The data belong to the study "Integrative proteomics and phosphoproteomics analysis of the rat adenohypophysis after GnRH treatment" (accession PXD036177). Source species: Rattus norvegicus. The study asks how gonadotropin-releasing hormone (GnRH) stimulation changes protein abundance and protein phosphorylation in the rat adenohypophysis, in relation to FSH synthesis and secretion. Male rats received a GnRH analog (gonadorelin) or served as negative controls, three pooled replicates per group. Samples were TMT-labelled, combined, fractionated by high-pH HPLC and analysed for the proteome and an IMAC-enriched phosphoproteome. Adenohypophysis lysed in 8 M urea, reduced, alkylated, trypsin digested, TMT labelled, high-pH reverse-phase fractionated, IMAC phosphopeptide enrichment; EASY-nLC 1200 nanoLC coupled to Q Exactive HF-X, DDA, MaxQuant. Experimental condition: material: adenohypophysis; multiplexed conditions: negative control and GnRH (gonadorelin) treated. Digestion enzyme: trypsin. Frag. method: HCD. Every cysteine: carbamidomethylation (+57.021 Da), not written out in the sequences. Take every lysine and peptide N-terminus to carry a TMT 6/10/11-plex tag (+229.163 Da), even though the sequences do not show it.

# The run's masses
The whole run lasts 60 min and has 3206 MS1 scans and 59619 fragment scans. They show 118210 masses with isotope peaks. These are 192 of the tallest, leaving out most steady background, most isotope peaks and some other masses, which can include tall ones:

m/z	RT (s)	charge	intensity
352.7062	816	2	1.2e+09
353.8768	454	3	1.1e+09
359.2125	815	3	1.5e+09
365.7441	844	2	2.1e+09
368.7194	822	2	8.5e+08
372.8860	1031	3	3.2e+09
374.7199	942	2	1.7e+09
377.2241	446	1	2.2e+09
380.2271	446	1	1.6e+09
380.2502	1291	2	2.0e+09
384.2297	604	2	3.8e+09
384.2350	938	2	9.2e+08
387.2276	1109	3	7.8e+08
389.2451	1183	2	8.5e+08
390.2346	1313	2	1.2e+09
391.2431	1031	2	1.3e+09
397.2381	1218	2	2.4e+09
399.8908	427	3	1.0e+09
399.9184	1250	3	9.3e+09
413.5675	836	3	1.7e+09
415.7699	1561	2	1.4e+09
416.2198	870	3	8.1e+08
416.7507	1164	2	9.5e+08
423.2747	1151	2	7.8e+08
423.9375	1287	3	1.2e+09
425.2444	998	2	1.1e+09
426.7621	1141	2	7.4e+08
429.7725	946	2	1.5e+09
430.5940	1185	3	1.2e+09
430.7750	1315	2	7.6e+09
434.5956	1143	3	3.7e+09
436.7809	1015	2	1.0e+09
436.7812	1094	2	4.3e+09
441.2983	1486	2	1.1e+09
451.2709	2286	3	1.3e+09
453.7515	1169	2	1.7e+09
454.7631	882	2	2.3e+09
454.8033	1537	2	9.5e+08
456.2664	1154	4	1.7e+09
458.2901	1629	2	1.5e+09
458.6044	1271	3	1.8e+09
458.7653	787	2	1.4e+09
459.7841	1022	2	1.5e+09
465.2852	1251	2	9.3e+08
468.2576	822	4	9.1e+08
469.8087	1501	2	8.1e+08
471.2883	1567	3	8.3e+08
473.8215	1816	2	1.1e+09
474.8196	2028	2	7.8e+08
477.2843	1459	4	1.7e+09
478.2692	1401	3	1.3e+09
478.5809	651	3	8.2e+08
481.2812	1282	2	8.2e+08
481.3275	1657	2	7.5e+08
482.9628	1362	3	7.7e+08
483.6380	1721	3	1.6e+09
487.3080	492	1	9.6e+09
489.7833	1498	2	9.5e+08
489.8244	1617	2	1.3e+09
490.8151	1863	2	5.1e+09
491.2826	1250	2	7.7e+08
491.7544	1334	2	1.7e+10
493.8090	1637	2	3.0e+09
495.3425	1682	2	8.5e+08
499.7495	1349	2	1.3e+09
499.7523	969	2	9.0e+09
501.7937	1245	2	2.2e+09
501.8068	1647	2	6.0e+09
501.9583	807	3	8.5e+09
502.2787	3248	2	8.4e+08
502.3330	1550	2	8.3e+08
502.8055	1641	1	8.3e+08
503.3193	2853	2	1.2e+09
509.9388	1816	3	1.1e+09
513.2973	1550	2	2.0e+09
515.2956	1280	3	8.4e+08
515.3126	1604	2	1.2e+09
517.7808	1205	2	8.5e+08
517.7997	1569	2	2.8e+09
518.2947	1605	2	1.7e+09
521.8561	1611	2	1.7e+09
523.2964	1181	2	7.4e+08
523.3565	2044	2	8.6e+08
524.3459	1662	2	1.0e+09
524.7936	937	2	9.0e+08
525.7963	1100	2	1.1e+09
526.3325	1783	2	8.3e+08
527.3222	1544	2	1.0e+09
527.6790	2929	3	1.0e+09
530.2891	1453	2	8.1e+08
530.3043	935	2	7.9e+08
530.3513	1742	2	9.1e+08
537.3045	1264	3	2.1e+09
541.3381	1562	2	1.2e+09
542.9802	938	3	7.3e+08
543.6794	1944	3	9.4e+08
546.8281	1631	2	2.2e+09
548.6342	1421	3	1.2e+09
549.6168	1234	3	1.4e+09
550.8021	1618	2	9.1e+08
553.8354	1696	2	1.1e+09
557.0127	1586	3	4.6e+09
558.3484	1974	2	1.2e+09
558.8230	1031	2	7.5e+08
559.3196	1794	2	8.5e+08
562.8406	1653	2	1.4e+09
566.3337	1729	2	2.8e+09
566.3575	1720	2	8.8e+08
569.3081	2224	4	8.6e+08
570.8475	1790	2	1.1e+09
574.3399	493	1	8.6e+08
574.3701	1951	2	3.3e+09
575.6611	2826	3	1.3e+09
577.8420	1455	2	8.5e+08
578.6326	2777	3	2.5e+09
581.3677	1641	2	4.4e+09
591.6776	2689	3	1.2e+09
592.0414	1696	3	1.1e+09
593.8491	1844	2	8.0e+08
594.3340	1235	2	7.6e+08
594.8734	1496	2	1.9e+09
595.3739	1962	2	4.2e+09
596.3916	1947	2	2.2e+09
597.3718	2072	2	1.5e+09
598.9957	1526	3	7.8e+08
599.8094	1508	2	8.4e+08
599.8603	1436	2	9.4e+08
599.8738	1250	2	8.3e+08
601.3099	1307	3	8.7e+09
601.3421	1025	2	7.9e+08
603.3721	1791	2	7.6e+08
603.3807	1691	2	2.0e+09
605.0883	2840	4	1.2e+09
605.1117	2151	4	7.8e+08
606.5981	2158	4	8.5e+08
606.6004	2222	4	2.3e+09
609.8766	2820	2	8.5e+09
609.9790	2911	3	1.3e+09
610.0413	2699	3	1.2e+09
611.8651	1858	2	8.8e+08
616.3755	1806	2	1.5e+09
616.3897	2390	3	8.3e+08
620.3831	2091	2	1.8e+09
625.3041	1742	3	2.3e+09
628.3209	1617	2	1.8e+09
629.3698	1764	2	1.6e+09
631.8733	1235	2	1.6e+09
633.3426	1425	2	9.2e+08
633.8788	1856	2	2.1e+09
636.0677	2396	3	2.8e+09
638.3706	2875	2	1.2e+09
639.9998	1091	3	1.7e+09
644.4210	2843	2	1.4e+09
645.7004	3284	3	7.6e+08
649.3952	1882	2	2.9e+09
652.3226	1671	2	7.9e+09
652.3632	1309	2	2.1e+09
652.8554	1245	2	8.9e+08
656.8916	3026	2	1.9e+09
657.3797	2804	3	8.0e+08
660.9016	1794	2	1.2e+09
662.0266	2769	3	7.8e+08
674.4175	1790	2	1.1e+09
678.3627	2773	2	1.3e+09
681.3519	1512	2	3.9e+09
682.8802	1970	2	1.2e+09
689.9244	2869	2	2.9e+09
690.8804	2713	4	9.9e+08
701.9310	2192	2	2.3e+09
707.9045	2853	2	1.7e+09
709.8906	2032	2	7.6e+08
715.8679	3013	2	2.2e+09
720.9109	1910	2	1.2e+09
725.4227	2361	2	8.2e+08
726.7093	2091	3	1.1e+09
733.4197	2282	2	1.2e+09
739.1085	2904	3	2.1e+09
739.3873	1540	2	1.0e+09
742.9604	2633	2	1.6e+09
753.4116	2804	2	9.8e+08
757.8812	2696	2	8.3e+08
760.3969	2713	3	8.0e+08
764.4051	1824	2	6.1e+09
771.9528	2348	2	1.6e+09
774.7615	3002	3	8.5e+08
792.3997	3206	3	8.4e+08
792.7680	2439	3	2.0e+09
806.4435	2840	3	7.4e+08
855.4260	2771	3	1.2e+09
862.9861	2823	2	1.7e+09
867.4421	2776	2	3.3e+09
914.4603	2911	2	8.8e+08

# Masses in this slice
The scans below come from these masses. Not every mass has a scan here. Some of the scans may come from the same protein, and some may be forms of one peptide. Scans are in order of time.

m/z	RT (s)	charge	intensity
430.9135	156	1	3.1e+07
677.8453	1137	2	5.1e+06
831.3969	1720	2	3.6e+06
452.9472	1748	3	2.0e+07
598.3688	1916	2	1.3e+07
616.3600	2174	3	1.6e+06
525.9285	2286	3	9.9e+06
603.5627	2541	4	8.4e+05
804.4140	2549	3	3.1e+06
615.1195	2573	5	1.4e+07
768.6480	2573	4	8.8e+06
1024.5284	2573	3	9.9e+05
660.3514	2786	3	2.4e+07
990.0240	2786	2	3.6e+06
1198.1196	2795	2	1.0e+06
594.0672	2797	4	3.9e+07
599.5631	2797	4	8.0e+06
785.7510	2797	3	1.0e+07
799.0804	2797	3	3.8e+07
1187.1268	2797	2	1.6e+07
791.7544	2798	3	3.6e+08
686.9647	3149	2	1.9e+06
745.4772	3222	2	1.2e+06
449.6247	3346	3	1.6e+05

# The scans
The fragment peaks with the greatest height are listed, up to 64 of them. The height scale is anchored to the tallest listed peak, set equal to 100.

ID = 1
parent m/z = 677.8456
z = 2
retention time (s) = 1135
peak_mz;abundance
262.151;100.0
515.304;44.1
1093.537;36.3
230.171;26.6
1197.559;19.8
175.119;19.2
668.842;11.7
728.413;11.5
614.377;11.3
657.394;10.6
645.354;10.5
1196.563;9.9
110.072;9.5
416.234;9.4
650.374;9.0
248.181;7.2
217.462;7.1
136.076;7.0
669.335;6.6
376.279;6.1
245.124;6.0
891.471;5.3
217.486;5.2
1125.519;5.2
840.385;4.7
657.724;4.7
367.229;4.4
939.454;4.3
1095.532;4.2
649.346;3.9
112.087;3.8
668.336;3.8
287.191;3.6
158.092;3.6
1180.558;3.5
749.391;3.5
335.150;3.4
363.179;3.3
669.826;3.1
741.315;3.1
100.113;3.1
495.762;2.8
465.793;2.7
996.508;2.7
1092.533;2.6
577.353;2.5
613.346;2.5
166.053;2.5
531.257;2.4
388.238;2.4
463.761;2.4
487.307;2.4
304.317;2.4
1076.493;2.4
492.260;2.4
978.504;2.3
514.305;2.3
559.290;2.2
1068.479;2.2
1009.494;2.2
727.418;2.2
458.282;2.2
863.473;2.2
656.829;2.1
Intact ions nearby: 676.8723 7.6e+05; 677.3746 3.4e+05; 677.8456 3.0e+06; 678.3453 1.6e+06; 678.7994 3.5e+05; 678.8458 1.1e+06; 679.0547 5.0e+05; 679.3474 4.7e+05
Marked peaks:
mz,ion
175.119,y1
262.151,y2
741.315,y6
840.385,y7
939.454,y8
287.191,b1
416.234,b2
515.304,b3
614.377,b4
728.413,b5
891.471,b6
978.504,b7
1093.537,b8
1180.558,b9
158.092,y1-17
245.124,y2-17
388.238,a2
487.307,a3
668.842,p-18^2+
669.335,p-17^2+
112.087,immonium R-17
136.076,immonium Y
230.171,cleaved tag
Peptide: GEVVNYSDSR
Match confidence: high
Other possibilities: nothing close

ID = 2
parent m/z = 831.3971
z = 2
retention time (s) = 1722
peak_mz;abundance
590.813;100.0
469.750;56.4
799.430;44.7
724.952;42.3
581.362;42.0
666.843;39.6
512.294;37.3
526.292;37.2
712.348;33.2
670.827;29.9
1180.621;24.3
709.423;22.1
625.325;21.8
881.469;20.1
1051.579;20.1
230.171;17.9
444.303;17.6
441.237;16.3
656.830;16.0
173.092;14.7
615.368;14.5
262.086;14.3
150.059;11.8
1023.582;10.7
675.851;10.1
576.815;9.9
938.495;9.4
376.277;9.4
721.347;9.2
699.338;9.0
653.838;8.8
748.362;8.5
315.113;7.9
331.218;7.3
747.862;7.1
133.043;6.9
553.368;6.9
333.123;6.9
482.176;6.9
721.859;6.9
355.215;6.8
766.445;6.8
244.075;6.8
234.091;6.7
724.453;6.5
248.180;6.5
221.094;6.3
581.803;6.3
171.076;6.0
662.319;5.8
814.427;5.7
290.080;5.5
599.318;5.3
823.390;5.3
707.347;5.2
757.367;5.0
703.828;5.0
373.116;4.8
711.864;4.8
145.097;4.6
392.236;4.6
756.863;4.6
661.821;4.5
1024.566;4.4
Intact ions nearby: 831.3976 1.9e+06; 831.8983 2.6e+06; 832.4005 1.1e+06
Marked peaks:
mz,ion
150.059,y1
221.094,y2
482.176,y4
331.218,b1
444.303,b2
581.362,b3
709.423,b4
766.445,b5
881.469,b6
441.237,b6^2+
938.495,b7
469.750,b7^2+
1051.579,b8
526.292,b8^2+
1180.621,b9
590.813,b9^2+
670.827,b10^2+
721.347,b11^2+
756.863,b12^2+
581.803,b9-18^2+
661.821,b10-18^2+
662.319,b10-17^2+
712.348,b11-18^2+
747.862,b12-18^2+
748.362,b12-17^2+
553.368,a3
1023.582,a8
145.097,internal TA-28
173.092,internal TA
234.091,internal CT-28
244.075,internal CT-18
262.086,internal CT
290.080,internal EC
315.113,internal CTA-18
333.123,internal CTA
133.043,immonium C(cam)
230.171,cleaved tag
757.367,b12^2+ M+1
Peptide: TLHQGDGLECTAM
Match confidence: high
Other possibilities: nothing close

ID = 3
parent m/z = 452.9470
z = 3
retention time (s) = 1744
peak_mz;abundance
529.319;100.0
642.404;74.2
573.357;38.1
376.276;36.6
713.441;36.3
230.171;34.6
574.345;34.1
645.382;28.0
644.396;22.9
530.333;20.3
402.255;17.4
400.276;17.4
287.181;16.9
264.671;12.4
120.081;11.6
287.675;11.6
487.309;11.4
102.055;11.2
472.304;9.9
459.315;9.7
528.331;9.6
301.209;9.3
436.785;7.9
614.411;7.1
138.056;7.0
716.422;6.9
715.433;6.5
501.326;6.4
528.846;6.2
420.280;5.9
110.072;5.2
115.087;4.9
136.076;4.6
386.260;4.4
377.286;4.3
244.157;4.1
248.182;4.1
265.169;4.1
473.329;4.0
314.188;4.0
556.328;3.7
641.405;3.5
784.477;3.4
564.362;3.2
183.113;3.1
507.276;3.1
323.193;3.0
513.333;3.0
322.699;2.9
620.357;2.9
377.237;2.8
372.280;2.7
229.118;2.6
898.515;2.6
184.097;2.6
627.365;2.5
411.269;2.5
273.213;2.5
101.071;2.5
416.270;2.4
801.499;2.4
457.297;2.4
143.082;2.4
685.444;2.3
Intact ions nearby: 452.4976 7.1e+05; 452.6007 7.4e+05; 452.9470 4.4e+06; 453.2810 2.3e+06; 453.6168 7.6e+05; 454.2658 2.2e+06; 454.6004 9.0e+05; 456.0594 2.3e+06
Marked peaks:
mz,ion
376.276,y1
459.315,y2
573.357,y3
287.181,y3^2+
644.396,y4
322.699,y4^2+
715.433,y5
301.209,b1
400.276,b2
529.319,b3
642.404,b4
713.441,b5
784.477,b6
898.515,b7
556.328,y3-17
627.365,y4-17
314.188,y4-17^2+
273.213,a1
372.280,a2
501.326,a3
614.411,a4
685.444,a5
115.087,internal AA-28
143.082,internal AA
229.118,internal VE
102.055,immonium E
230.171,cleaved tag
Peptide: AVELAANT(-h2o)K
Match confidence: fairly high
Other possibilities: nothing close

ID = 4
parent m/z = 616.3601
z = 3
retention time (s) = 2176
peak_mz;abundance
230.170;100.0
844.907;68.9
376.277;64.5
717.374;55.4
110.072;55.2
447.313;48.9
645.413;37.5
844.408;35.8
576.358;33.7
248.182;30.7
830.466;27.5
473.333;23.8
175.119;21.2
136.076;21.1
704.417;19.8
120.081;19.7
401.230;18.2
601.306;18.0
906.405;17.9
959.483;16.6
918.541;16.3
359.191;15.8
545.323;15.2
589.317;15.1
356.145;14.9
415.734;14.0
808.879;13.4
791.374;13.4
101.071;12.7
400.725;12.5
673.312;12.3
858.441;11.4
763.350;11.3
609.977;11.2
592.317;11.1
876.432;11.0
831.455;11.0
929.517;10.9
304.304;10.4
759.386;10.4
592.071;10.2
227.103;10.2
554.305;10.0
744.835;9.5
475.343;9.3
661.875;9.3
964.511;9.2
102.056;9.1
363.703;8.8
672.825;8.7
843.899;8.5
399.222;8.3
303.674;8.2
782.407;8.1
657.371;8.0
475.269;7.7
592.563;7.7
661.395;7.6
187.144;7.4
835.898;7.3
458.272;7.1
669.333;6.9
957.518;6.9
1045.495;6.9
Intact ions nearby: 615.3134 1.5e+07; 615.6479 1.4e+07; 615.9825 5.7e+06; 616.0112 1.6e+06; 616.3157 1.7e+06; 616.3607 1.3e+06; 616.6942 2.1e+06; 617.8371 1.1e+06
Marked peaks:
mz,ion
376.277,y1
447.313,y2
576.358,y3
704.417,y4
918.541,y6
458.272,y10^3+
475.269,b3
589.317,b4
717.374,b5
830.466,b6
929.517,b7
101.071,immonium Q
102.056,immonium E
230.170,cleaved tag
Peptide: ASSNQLVTLQEAK
Match confidence: high
Other possibilities: nothing close

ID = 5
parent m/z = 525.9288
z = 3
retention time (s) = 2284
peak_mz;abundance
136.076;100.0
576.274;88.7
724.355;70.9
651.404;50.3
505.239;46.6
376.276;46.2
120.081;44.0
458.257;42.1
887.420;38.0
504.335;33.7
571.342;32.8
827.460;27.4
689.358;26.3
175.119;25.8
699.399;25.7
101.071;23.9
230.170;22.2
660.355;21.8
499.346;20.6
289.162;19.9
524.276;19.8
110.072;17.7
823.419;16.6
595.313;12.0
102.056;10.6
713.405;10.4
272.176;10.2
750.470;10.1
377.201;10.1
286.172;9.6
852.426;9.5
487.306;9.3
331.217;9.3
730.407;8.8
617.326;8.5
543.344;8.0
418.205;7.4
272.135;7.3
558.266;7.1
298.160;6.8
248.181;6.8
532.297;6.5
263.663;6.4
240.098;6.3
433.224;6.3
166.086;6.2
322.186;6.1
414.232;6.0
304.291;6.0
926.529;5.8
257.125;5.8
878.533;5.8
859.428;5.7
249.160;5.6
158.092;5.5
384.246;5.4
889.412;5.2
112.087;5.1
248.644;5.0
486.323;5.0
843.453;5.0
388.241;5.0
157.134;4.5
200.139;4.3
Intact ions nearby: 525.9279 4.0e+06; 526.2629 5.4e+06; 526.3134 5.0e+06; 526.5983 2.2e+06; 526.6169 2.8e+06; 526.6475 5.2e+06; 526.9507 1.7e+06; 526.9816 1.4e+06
Marked peaks:
mz,ion
175.119,y1
289.162,y2
418.205,y3
505.239,y4
576.274,y5
689.358,y6
852.426,y7
377.201,b1
524.276,b2
595.313,b3
724.355,b4
887.420,b5
158.092,y1-17
272.135,y2-17
558.266,y5-18
660.355,b4-64
823.419,b5-64
859.428,a5
102.056,immonium E
112.087,immonium R-17
120.081,immonium F
136.076,immonium Y
230.170,cleaved tag
Peptide: M(ox)FAEYLASENR
Match confidence: high
Other possibilities: nothing close

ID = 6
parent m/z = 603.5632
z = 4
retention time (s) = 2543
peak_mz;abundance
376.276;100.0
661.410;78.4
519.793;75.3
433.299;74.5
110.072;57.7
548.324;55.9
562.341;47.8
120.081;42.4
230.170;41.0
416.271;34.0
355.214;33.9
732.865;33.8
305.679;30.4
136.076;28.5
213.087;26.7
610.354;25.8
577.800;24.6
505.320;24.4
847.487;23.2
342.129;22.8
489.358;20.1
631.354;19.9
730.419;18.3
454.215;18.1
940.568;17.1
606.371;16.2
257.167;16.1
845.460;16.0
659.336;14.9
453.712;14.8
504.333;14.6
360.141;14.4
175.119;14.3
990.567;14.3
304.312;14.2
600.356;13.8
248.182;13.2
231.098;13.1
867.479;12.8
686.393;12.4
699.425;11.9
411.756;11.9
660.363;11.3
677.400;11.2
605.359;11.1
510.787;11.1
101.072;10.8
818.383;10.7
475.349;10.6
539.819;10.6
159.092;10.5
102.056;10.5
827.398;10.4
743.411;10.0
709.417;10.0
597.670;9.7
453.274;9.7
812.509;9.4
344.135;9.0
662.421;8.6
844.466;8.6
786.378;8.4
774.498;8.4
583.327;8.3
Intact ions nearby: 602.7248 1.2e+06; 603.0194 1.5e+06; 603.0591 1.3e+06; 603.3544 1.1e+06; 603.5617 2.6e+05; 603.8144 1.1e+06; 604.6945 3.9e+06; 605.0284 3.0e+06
Marked peaks:
mz,ion
376.276,y1
505.320,y2
606.371,y3
677.400,y4
577.800,y9^2+
659.336,y10^2+
732.865,y11^2+
416.271,b2
660.363,b4
102.056,immonium E
120.081,immonium F
136.076,immonium Y
230.170,cleaved tag
Peptide: SVPM(ox)STVFYPSDGVATEK plus a sodium ion in place of a proton (+21.982 Da), site not determined
Match confidence: fairly high
Other possibilities: nothing close

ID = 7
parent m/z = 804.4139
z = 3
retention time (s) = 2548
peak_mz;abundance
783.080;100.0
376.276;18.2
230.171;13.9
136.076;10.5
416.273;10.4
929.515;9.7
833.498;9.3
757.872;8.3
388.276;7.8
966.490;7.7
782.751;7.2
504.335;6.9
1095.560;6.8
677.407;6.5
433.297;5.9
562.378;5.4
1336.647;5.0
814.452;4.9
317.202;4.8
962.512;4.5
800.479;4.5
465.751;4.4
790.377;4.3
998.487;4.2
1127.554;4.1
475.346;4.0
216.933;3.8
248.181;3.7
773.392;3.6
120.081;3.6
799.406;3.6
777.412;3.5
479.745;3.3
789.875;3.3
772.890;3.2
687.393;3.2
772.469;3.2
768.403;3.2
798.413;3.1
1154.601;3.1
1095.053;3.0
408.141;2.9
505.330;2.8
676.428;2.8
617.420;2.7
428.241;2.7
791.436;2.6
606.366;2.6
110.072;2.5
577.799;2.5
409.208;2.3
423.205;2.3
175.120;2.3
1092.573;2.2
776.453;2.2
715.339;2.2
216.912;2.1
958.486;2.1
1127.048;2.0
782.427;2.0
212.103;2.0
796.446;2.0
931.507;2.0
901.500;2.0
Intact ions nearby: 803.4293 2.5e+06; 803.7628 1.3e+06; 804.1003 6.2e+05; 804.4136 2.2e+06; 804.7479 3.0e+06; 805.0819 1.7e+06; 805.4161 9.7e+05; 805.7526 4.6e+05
Marked peaks:
mz,ion
376.276,y1
606.366,y3
677.407,y4
833.498,y6
1154.601,y9
577.799,y9^2+
998.487,y16^2+
317.202,b1
416.273,b2
773.392,y12-18^2+
966.490,y16-64^2+
388.276,a2
783.080,p-64^3+
798.413,p-18^3+
120.081,immonium F
136.076,immonium Y
230.171,cleaved tag
Peptide: SVPM(ox)STVFYPSDGVATEK with a sodium ion in place of a proton (+21.982 Da); the site is not settled
Match confidence: very low
Other possibilities: nothing close

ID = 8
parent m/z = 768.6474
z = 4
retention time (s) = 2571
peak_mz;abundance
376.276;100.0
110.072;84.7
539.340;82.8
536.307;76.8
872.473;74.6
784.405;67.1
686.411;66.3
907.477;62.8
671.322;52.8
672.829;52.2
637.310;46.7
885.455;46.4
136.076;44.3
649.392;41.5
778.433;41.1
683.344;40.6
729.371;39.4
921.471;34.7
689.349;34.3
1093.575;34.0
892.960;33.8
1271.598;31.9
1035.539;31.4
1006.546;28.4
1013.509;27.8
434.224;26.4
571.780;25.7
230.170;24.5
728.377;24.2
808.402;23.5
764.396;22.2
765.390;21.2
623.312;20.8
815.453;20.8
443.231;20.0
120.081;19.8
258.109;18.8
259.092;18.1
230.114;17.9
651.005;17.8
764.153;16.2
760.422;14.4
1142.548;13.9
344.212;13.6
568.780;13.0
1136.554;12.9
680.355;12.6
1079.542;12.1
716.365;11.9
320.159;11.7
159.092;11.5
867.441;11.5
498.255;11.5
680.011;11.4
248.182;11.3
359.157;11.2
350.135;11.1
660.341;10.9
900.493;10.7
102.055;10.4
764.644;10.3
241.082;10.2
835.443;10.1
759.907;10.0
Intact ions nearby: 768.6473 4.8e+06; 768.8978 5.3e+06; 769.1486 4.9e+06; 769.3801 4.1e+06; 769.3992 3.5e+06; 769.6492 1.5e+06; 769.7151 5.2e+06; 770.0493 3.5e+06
Marked peaks:
mz,ion
376.276,y1
536.307,y2
649.392,y3
778.433,y4
907.477,y5
1006.546,y6
1093.575,y7
1136.554,b7
568.780,b7^2+
637.310,b8^2+
672.829,b9^2+
729.371,b10^2+
835.443,b12^2+
892.960,b13^2+
921.471,b14^2+
660.341,b15^3+
689.349,b16^3+
765.390,b18^3+
808.402,b19^3+
760.422,y4-18
728.377,b4-18
764.396,p-17^4+
241.082,internal EE-18
259.092,internal EE
102.055,immonium E
110.072,immonium H
120.081,immonium F
159.092,immonium W
230.170,cleaved tag
764.644,p-17^4+ M+1
Peptide: RCEAFGWHAIIVDGHSVEELCK
Match confidence: high
Other possibilities: nothing close
Another precursor seems to contribute: NPDDITQEEYGEFYK, charge 3, m/z 769.38; its peaks: y2 539.340, b4 671.322, y3 686.411, b5 784.405, y4 815.453, y5 872.473, b6 885.455, b7 1013.509, y6 1035.539, b8 1142.548, b9 1271.598

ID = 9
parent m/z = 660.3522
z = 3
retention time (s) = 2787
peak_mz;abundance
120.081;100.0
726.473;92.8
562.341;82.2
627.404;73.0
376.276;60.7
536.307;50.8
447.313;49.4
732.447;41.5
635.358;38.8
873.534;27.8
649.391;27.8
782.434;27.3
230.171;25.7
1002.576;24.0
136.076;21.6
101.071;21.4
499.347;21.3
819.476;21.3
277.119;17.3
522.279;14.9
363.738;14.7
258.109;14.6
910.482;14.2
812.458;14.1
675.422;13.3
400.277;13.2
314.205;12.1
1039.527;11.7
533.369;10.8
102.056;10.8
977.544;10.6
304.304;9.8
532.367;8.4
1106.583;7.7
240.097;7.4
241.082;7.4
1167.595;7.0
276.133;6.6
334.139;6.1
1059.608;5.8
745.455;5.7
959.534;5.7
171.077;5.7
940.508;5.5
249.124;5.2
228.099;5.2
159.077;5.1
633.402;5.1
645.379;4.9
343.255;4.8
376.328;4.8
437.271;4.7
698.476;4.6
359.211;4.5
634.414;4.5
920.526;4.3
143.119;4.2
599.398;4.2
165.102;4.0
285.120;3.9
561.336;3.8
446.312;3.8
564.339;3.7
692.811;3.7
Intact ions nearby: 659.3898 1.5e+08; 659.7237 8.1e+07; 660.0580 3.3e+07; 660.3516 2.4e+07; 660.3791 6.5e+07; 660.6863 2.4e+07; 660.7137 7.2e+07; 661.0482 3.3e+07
Marked peaks:
mz,ion
376.276,y1
536.307,y2
649.391,y3
812.458,y4
940.508,y5
359.211,b1
522.279,b2
635.358,b3
782.434,b4
910.482,b5
1039.527,b6
1167.595,b7
101.071,immonium Q
102.056,immonium E
120.081,immonium F
136.076,immonium Y
230.171,cleaved tag
Peptide: EYLFQEQYLCK
Match confidence: high
Other possibilities: nothing close

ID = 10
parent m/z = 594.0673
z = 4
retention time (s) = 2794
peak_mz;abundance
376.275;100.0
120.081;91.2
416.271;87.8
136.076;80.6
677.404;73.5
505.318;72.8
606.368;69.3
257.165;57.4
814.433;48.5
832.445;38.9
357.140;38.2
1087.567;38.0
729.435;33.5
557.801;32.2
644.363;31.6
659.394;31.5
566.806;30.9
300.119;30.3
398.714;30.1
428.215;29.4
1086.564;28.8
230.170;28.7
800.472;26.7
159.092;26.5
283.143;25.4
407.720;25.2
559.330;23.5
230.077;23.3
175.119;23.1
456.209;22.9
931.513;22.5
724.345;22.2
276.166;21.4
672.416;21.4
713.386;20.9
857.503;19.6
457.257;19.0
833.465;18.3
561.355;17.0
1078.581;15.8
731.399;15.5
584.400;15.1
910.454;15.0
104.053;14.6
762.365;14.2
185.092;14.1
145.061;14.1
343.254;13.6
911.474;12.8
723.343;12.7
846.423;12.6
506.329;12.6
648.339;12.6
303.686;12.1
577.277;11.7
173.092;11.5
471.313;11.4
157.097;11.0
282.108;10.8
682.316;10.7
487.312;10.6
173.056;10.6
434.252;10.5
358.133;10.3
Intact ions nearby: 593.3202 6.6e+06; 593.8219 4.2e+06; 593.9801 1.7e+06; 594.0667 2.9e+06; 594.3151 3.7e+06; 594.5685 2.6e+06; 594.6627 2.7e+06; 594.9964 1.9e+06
Against scan 6, the neutral mass is about 37.98 Da lighter. The peaks in common include scan 6's b2, y1, y2, y3 and y4.
Marked peaks:
mz,ion
376.275,y1
505.318,y2
606.368,y3
303.686,y3^2+
677.404,y4
566.806,y9^2+
648.339,y10^2+
416.271,b2
644.363,b4
731.399,b5
832.445,b6
931.513,b7
1078.581,b8
487.312,y2-18
659.394,y4-18
557.801,y9-18^2+
713.386,b5-18
814.433,b6-18
145.061,internal DG-28
157.097,internal GV
173.056,internal DG
173.092,internal AT
185.092,internal PS
282.108,internal PSD-18
300.119,internal PSD
357.140,internal PSDG
456.209,internal PSDGV
104.053,immonium M
120.081,immonium F
136.076,immonium Y
230.170,cleaved tag
Peptide: SVPMSTVFYPSDGVATEK
Match confidence: high
Other possibilities: nothing close

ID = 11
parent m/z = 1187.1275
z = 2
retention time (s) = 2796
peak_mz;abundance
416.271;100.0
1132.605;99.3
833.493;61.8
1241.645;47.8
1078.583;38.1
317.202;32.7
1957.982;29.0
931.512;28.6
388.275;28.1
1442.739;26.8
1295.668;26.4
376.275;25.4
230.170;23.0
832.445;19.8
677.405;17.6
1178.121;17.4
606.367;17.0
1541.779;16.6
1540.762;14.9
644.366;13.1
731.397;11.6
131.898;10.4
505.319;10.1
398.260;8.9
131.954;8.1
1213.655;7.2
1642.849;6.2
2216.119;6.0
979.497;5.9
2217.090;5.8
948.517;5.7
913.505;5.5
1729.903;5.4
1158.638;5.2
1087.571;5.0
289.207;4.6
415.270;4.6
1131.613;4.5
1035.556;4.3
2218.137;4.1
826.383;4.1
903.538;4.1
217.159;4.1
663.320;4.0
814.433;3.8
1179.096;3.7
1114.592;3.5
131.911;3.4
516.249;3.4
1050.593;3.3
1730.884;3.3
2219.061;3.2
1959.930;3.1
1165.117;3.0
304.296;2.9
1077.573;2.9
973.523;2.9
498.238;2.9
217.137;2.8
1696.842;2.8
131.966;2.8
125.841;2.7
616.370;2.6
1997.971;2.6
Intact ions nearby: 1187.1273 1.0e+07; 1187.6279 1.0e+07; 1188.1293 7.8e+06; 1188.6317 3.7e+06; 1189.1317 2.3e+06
Same neutral mass as scan 10, at another charge and at about the same time. Shared peaks include scan 10's b5, b6, b7, b8, y1, y2, y3 and y4.
Marked peaks:
mz,ion
376.275,y1
505.319,y2
606.367,y3
677.405,y4
833.493,y6
948.517,y7
1035.556,y8
1132.605,y9
1295.668,y10
1442.739,y11
1642.849,y13
1957.982,y16
979.497,y16^2+
317.202,b1
416.271,b2
644.366,b4
731.397,b5
832.445,b6
931.512,b7
1078.583,b8
1241.645,b9
1540.762,b12
1696.842,b14
1997.971,b17
1114.592,y9-18
398.260,b2-18
814.433,b6-18
913.505,b7-18
289.207,a1
388.275,a2
616.370,a4
1050.593,a8
1213.655,a9
1178.121,p-18^2+
516.249,internal PMSTV
663.320,internal PMSTVF
230.170,cleaved tag
Peptide: SVPMSTVFYPSDGVATEK
Match confidence: high
Other possibilities: nothing close

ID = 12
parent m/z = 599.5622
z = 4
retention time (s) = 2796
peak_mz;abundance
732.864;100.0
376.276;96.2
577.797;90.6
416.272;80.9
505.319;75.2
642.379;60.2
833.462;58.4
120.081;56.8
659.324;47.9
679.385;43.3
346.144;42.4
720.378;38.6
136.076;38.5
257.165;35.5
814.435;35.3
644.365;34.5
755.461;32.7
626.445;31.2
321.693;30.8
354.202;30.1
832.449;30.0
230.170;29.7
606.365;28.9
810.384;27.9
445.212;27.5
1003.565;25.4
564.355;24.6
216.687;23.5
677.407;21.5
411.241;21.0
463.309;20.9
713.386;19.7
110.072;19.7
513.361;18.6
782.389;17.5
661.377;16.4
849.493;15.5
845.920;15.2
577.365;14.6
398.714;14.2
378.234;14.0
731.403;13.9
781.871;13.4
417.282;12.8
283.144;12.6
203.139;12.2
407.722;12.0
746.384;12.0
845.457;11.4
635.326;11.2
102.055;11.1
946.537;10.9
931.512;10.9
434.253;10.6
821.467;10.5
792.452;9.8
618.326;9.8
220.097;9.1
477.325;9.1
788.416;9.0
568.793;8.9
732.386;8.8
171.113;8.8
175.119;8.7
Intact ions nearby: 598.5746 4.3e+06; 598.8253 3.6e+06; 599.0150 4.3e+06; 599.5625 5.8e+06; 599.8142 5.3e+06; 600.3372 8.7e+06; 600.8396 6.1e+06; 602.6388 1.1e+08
Relative to scan 6, this peptide measures about 16.00 Da lighter. Recurring here: that scan's b2, y1, y2, y3, y4, y9^2+, y10^2+ and y11^2+. Shifted by that mass: scan 6's b4 to 644.365.
Marked peaks:
mz,ion
376.276,y1
505.319,y2
606.365,y3
677.407,y4
577.797,y9^2+
659.324,y10^2+
732.864,y11^2+
782.389,y12^2+
416.272,b2
644.365,b4
731.403,b5
832.449,b6
931.512,b7
568.793,y9-18^2+
713.386,b5-18
814.435,b6-18
171.113,internal VA
102.055,immonium E
120.081,immonium F
136.076,immonium Y
230.170,cleaved tag
Peptide: SVPMSTVFYPSDGVATEK plus a sodium ion in place of a proton (+21.982 Da), site not determined
Match confidence: fairly high
Other possibilities: nothing close

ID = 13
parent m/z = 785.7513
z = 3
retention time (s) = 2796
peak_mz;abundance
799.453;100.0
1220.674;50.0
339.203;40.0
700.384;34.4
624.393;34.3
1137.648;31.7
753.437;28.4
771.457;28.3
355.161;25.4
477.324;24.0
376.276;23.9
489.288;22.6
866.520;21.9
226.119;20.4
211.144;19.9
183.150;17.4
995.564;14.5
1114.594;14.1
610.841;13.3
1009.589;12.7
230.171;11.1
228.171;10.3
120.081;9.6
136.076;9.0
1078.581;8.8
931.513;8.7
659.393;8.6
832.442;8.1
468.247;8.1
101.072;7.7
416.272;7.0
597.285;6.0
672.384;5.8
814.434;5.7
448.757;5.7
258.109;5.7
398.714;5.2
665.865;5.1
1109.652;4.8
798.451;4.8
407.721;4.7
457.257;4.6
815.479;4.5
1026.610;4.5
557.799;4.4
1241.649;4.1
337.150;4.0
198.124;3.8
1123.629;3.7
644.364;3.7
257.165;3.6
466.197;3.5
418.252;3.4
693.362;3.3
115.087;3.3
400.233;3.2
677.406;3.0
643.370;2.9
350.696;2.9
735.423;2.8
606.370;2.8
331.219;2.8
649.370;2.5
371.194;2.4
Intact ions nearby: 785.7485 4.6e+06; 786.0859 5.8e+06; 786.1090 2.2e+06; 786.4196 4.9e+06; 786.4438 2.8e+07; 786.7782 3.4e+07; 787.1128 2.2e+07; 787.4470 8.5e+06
Marked peaks: none
Peptide: none found

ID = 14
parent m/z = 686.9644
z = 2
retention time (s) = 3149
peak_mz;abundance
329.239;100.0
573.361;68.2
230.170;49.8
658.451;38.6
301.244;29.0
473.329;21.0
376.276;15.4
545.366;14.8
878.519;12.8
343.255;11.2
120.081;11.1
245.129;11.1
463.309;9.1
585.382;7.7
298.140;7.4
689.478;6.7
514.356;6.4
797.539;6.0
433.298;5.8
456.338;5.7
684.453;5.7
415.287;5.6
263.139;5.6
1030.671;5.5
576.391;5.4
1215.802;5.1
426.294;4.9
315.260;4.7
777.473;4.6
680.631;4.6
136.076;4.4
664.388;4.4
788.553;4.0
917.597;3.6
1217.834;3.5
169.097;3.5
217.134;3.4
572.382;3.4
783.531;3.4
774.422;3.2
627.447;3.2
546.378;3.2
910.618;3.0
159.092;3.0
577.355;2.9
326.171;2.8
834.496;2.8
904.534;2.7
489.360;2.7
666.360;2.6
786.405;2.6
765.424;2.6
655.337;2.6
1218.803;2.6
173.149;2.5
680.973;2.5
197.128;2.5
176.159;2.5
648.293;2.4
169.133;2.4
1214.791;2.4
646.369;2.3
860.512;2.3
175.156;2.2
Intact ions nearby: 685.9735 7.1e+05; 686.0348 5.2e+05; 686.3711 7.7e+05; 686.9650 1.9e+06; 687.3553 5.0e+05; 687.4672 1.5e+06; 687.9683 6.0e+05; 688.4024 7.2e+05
Marked peaks:
mz,ion
376.276,y1
463.309,y2
576.391,y3
689.478,y4
788.553,y5
917.597,y6
1030.671,y7
343.255,b1
456.338,b2
585.382,b3
684.453,b4
797.539,b5
910.618,b6
315.260,a1
230.170,cleaved tag
Peptide: LLEVLISK
Match confidence: high
Other possibilities: nothing close

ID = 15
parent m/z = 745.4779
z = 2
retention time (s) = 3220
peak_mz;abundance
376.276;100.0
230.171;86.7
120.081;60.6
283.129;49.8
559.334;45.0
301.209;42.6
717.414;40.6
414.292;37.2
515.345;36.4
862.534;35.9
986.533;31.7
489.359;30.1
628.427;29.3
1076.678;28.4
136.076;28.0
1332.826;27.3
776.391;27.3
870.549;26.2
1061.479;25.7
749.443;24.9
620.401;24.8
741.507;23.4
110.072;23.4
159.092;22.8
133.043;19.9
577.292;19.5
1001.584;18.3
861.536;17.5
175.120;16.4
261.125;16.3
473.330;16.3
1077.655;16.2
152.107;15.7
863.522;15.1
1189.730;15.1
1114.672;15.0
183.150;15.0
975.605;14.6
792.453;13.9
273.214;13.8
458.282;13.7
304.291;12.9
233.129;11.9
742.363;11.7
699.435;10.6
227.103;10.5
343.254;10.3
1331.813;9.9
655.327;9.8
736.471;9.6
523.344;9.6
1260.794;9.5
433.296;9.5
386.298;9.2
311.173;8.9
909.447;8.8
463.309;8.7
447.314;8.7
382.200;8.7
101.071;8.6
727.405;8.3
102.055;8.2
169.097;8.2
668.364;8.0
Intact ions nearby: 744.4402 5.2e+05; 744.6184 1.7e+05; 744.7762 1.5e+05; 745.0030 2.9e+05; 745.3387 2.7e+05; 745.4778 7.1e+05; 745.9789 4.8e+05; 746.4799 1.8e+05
Marked peaks:
mz,ion
376.276,y1
489.359,y2
620.401,y3
749.443,y4
862.534,y5
975.605,y6
1076.678,y7
1189.730,y8
301.209,b1
414.292,b2
515.345,b3
628.427,b4
741.507,b5
870.549,b6
1001.584,b7
1114.672,b8
273.214,a1
386.298,a2
736.471,p-18^2+
102.055,immonium E
230.171,cleaved tag
Peptide: AITILEMIK
Match confidence: high
Other possibilities: nothing close

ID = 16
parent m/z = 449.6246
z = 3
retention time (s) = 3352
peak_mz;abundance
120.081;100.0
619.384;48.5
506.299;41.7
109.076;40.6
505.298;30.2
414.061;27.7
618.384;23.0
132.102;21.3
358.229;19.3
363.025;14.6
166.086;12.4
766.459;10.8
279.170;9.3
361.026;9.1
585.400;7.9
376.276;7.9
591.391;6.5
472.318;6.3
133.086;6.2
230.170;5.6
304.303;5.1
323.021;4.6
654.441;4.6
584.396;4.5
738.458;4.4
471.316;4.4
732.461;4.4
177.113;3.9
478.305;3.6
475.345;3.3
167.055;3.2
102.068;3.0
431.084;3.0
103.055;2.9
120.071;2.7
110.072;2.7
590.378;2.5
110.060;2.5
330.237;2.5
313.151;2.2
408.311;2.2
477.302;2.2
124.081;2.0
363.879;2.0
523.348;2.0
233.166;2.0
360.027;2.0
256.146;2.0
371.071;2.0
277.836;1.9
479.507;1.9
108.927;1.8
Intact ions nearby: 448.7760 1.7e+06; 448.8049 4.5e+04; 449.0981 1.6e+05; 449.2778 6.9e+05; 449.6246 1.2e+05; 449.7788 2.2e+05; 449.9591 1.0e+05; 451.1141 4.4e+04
Marked peaks: none
Peptide: no confident match

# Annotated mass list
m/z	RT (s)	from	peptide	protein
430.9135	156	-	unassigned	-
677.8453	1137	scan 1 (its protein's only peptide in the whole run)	GEVVNYSDSR	Gtpbp2 (rests on one peptide)
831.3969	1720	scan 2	TLHQGDGLECTAM	Cope
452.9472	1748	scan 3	AVELAANT(-h2o)K	Tkt
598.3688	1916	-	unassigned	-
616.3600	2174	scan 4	ASSNQLVTLQEAK	Epc2
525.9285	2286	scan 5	M(ox)FAEYLASENR	Cope
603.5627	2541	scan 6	SVPM(ox)STVFYPSDGVATEK with a sodium ion in place of a proton (+21.982 Da) (unlocalised)	Tkt
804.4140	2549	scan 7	SVPM(ox)STVFYPSDGVATEK with a sodium ion in place of a proton (+21.982 Da) (unlocalised) (only a guess)	Tkt, if the peptide is right
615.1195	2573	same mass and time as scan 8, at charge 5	RCEAFGWHAIIVDGHSVEELCK	Tkt
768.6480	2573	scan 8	RCEAFGWHAIIVDGHSVEELCK	Tkt
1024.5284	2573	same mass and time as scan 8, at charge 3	RCEAFGWHAIIVDGHSVEELCK	Tkt
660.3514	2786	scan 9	EYLFQEQYLCK	Eefsec
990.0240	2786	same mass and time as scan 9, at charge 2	EYLFQEQYLCK	Eefsec
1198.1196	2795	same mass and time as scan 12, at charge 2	SVPMSTVFYPSDGVATEK with a sodium ion in place of a proton (+21.982 Da) (unlocalised)	Tkt
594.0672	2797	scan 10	SVPMSTVFYPSDGVATEK	Tkt
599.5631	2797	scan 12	SVPMSTVFYPSDGVATEK + a sodium ion in place of a proton (+21.982 Da) (site open)	Tkt
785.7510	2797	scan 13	unassigned	-
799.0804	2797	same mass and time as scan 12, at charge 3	SVPMSTVFYPSDGVATEK, carrying a sodium ion in place of a proton (+21.982 Da) at an undetermined site	Tkt
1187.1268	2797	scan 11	SVPMSTVFYPSDGVATEK	Tkt
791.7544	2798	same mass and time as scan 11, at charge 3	SVPMSTVFYPSDGVATEK	Tkt
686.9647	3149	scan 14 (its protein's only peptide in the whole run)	LLEVLISK	Fam13b (rests on one peptide)
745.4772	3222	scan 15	AITILEMIK	Epc2
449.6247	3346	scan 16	unassigned	-

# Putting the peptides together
- Scans 2 and 5: 2 peptides of Coatomer subunit epsilon (Cope, A6KA59). These scans cover residues 86-96 and 139-151 of its 340 residues.
- Scans 3, 6, 8, 10, 11 and 12: 3 peptides of Transketolase (Tkt, P50137). These scans cover residues 205-226 and 439-465 of its 623 residues. Scan 7 may belong here too.
- Scans 4 and 15: 2 peptides of Enhancer of polycomb homolog (Epc2, A6JEZ5). These scans cover residues 149-161 and 244-252 of its 808 residues.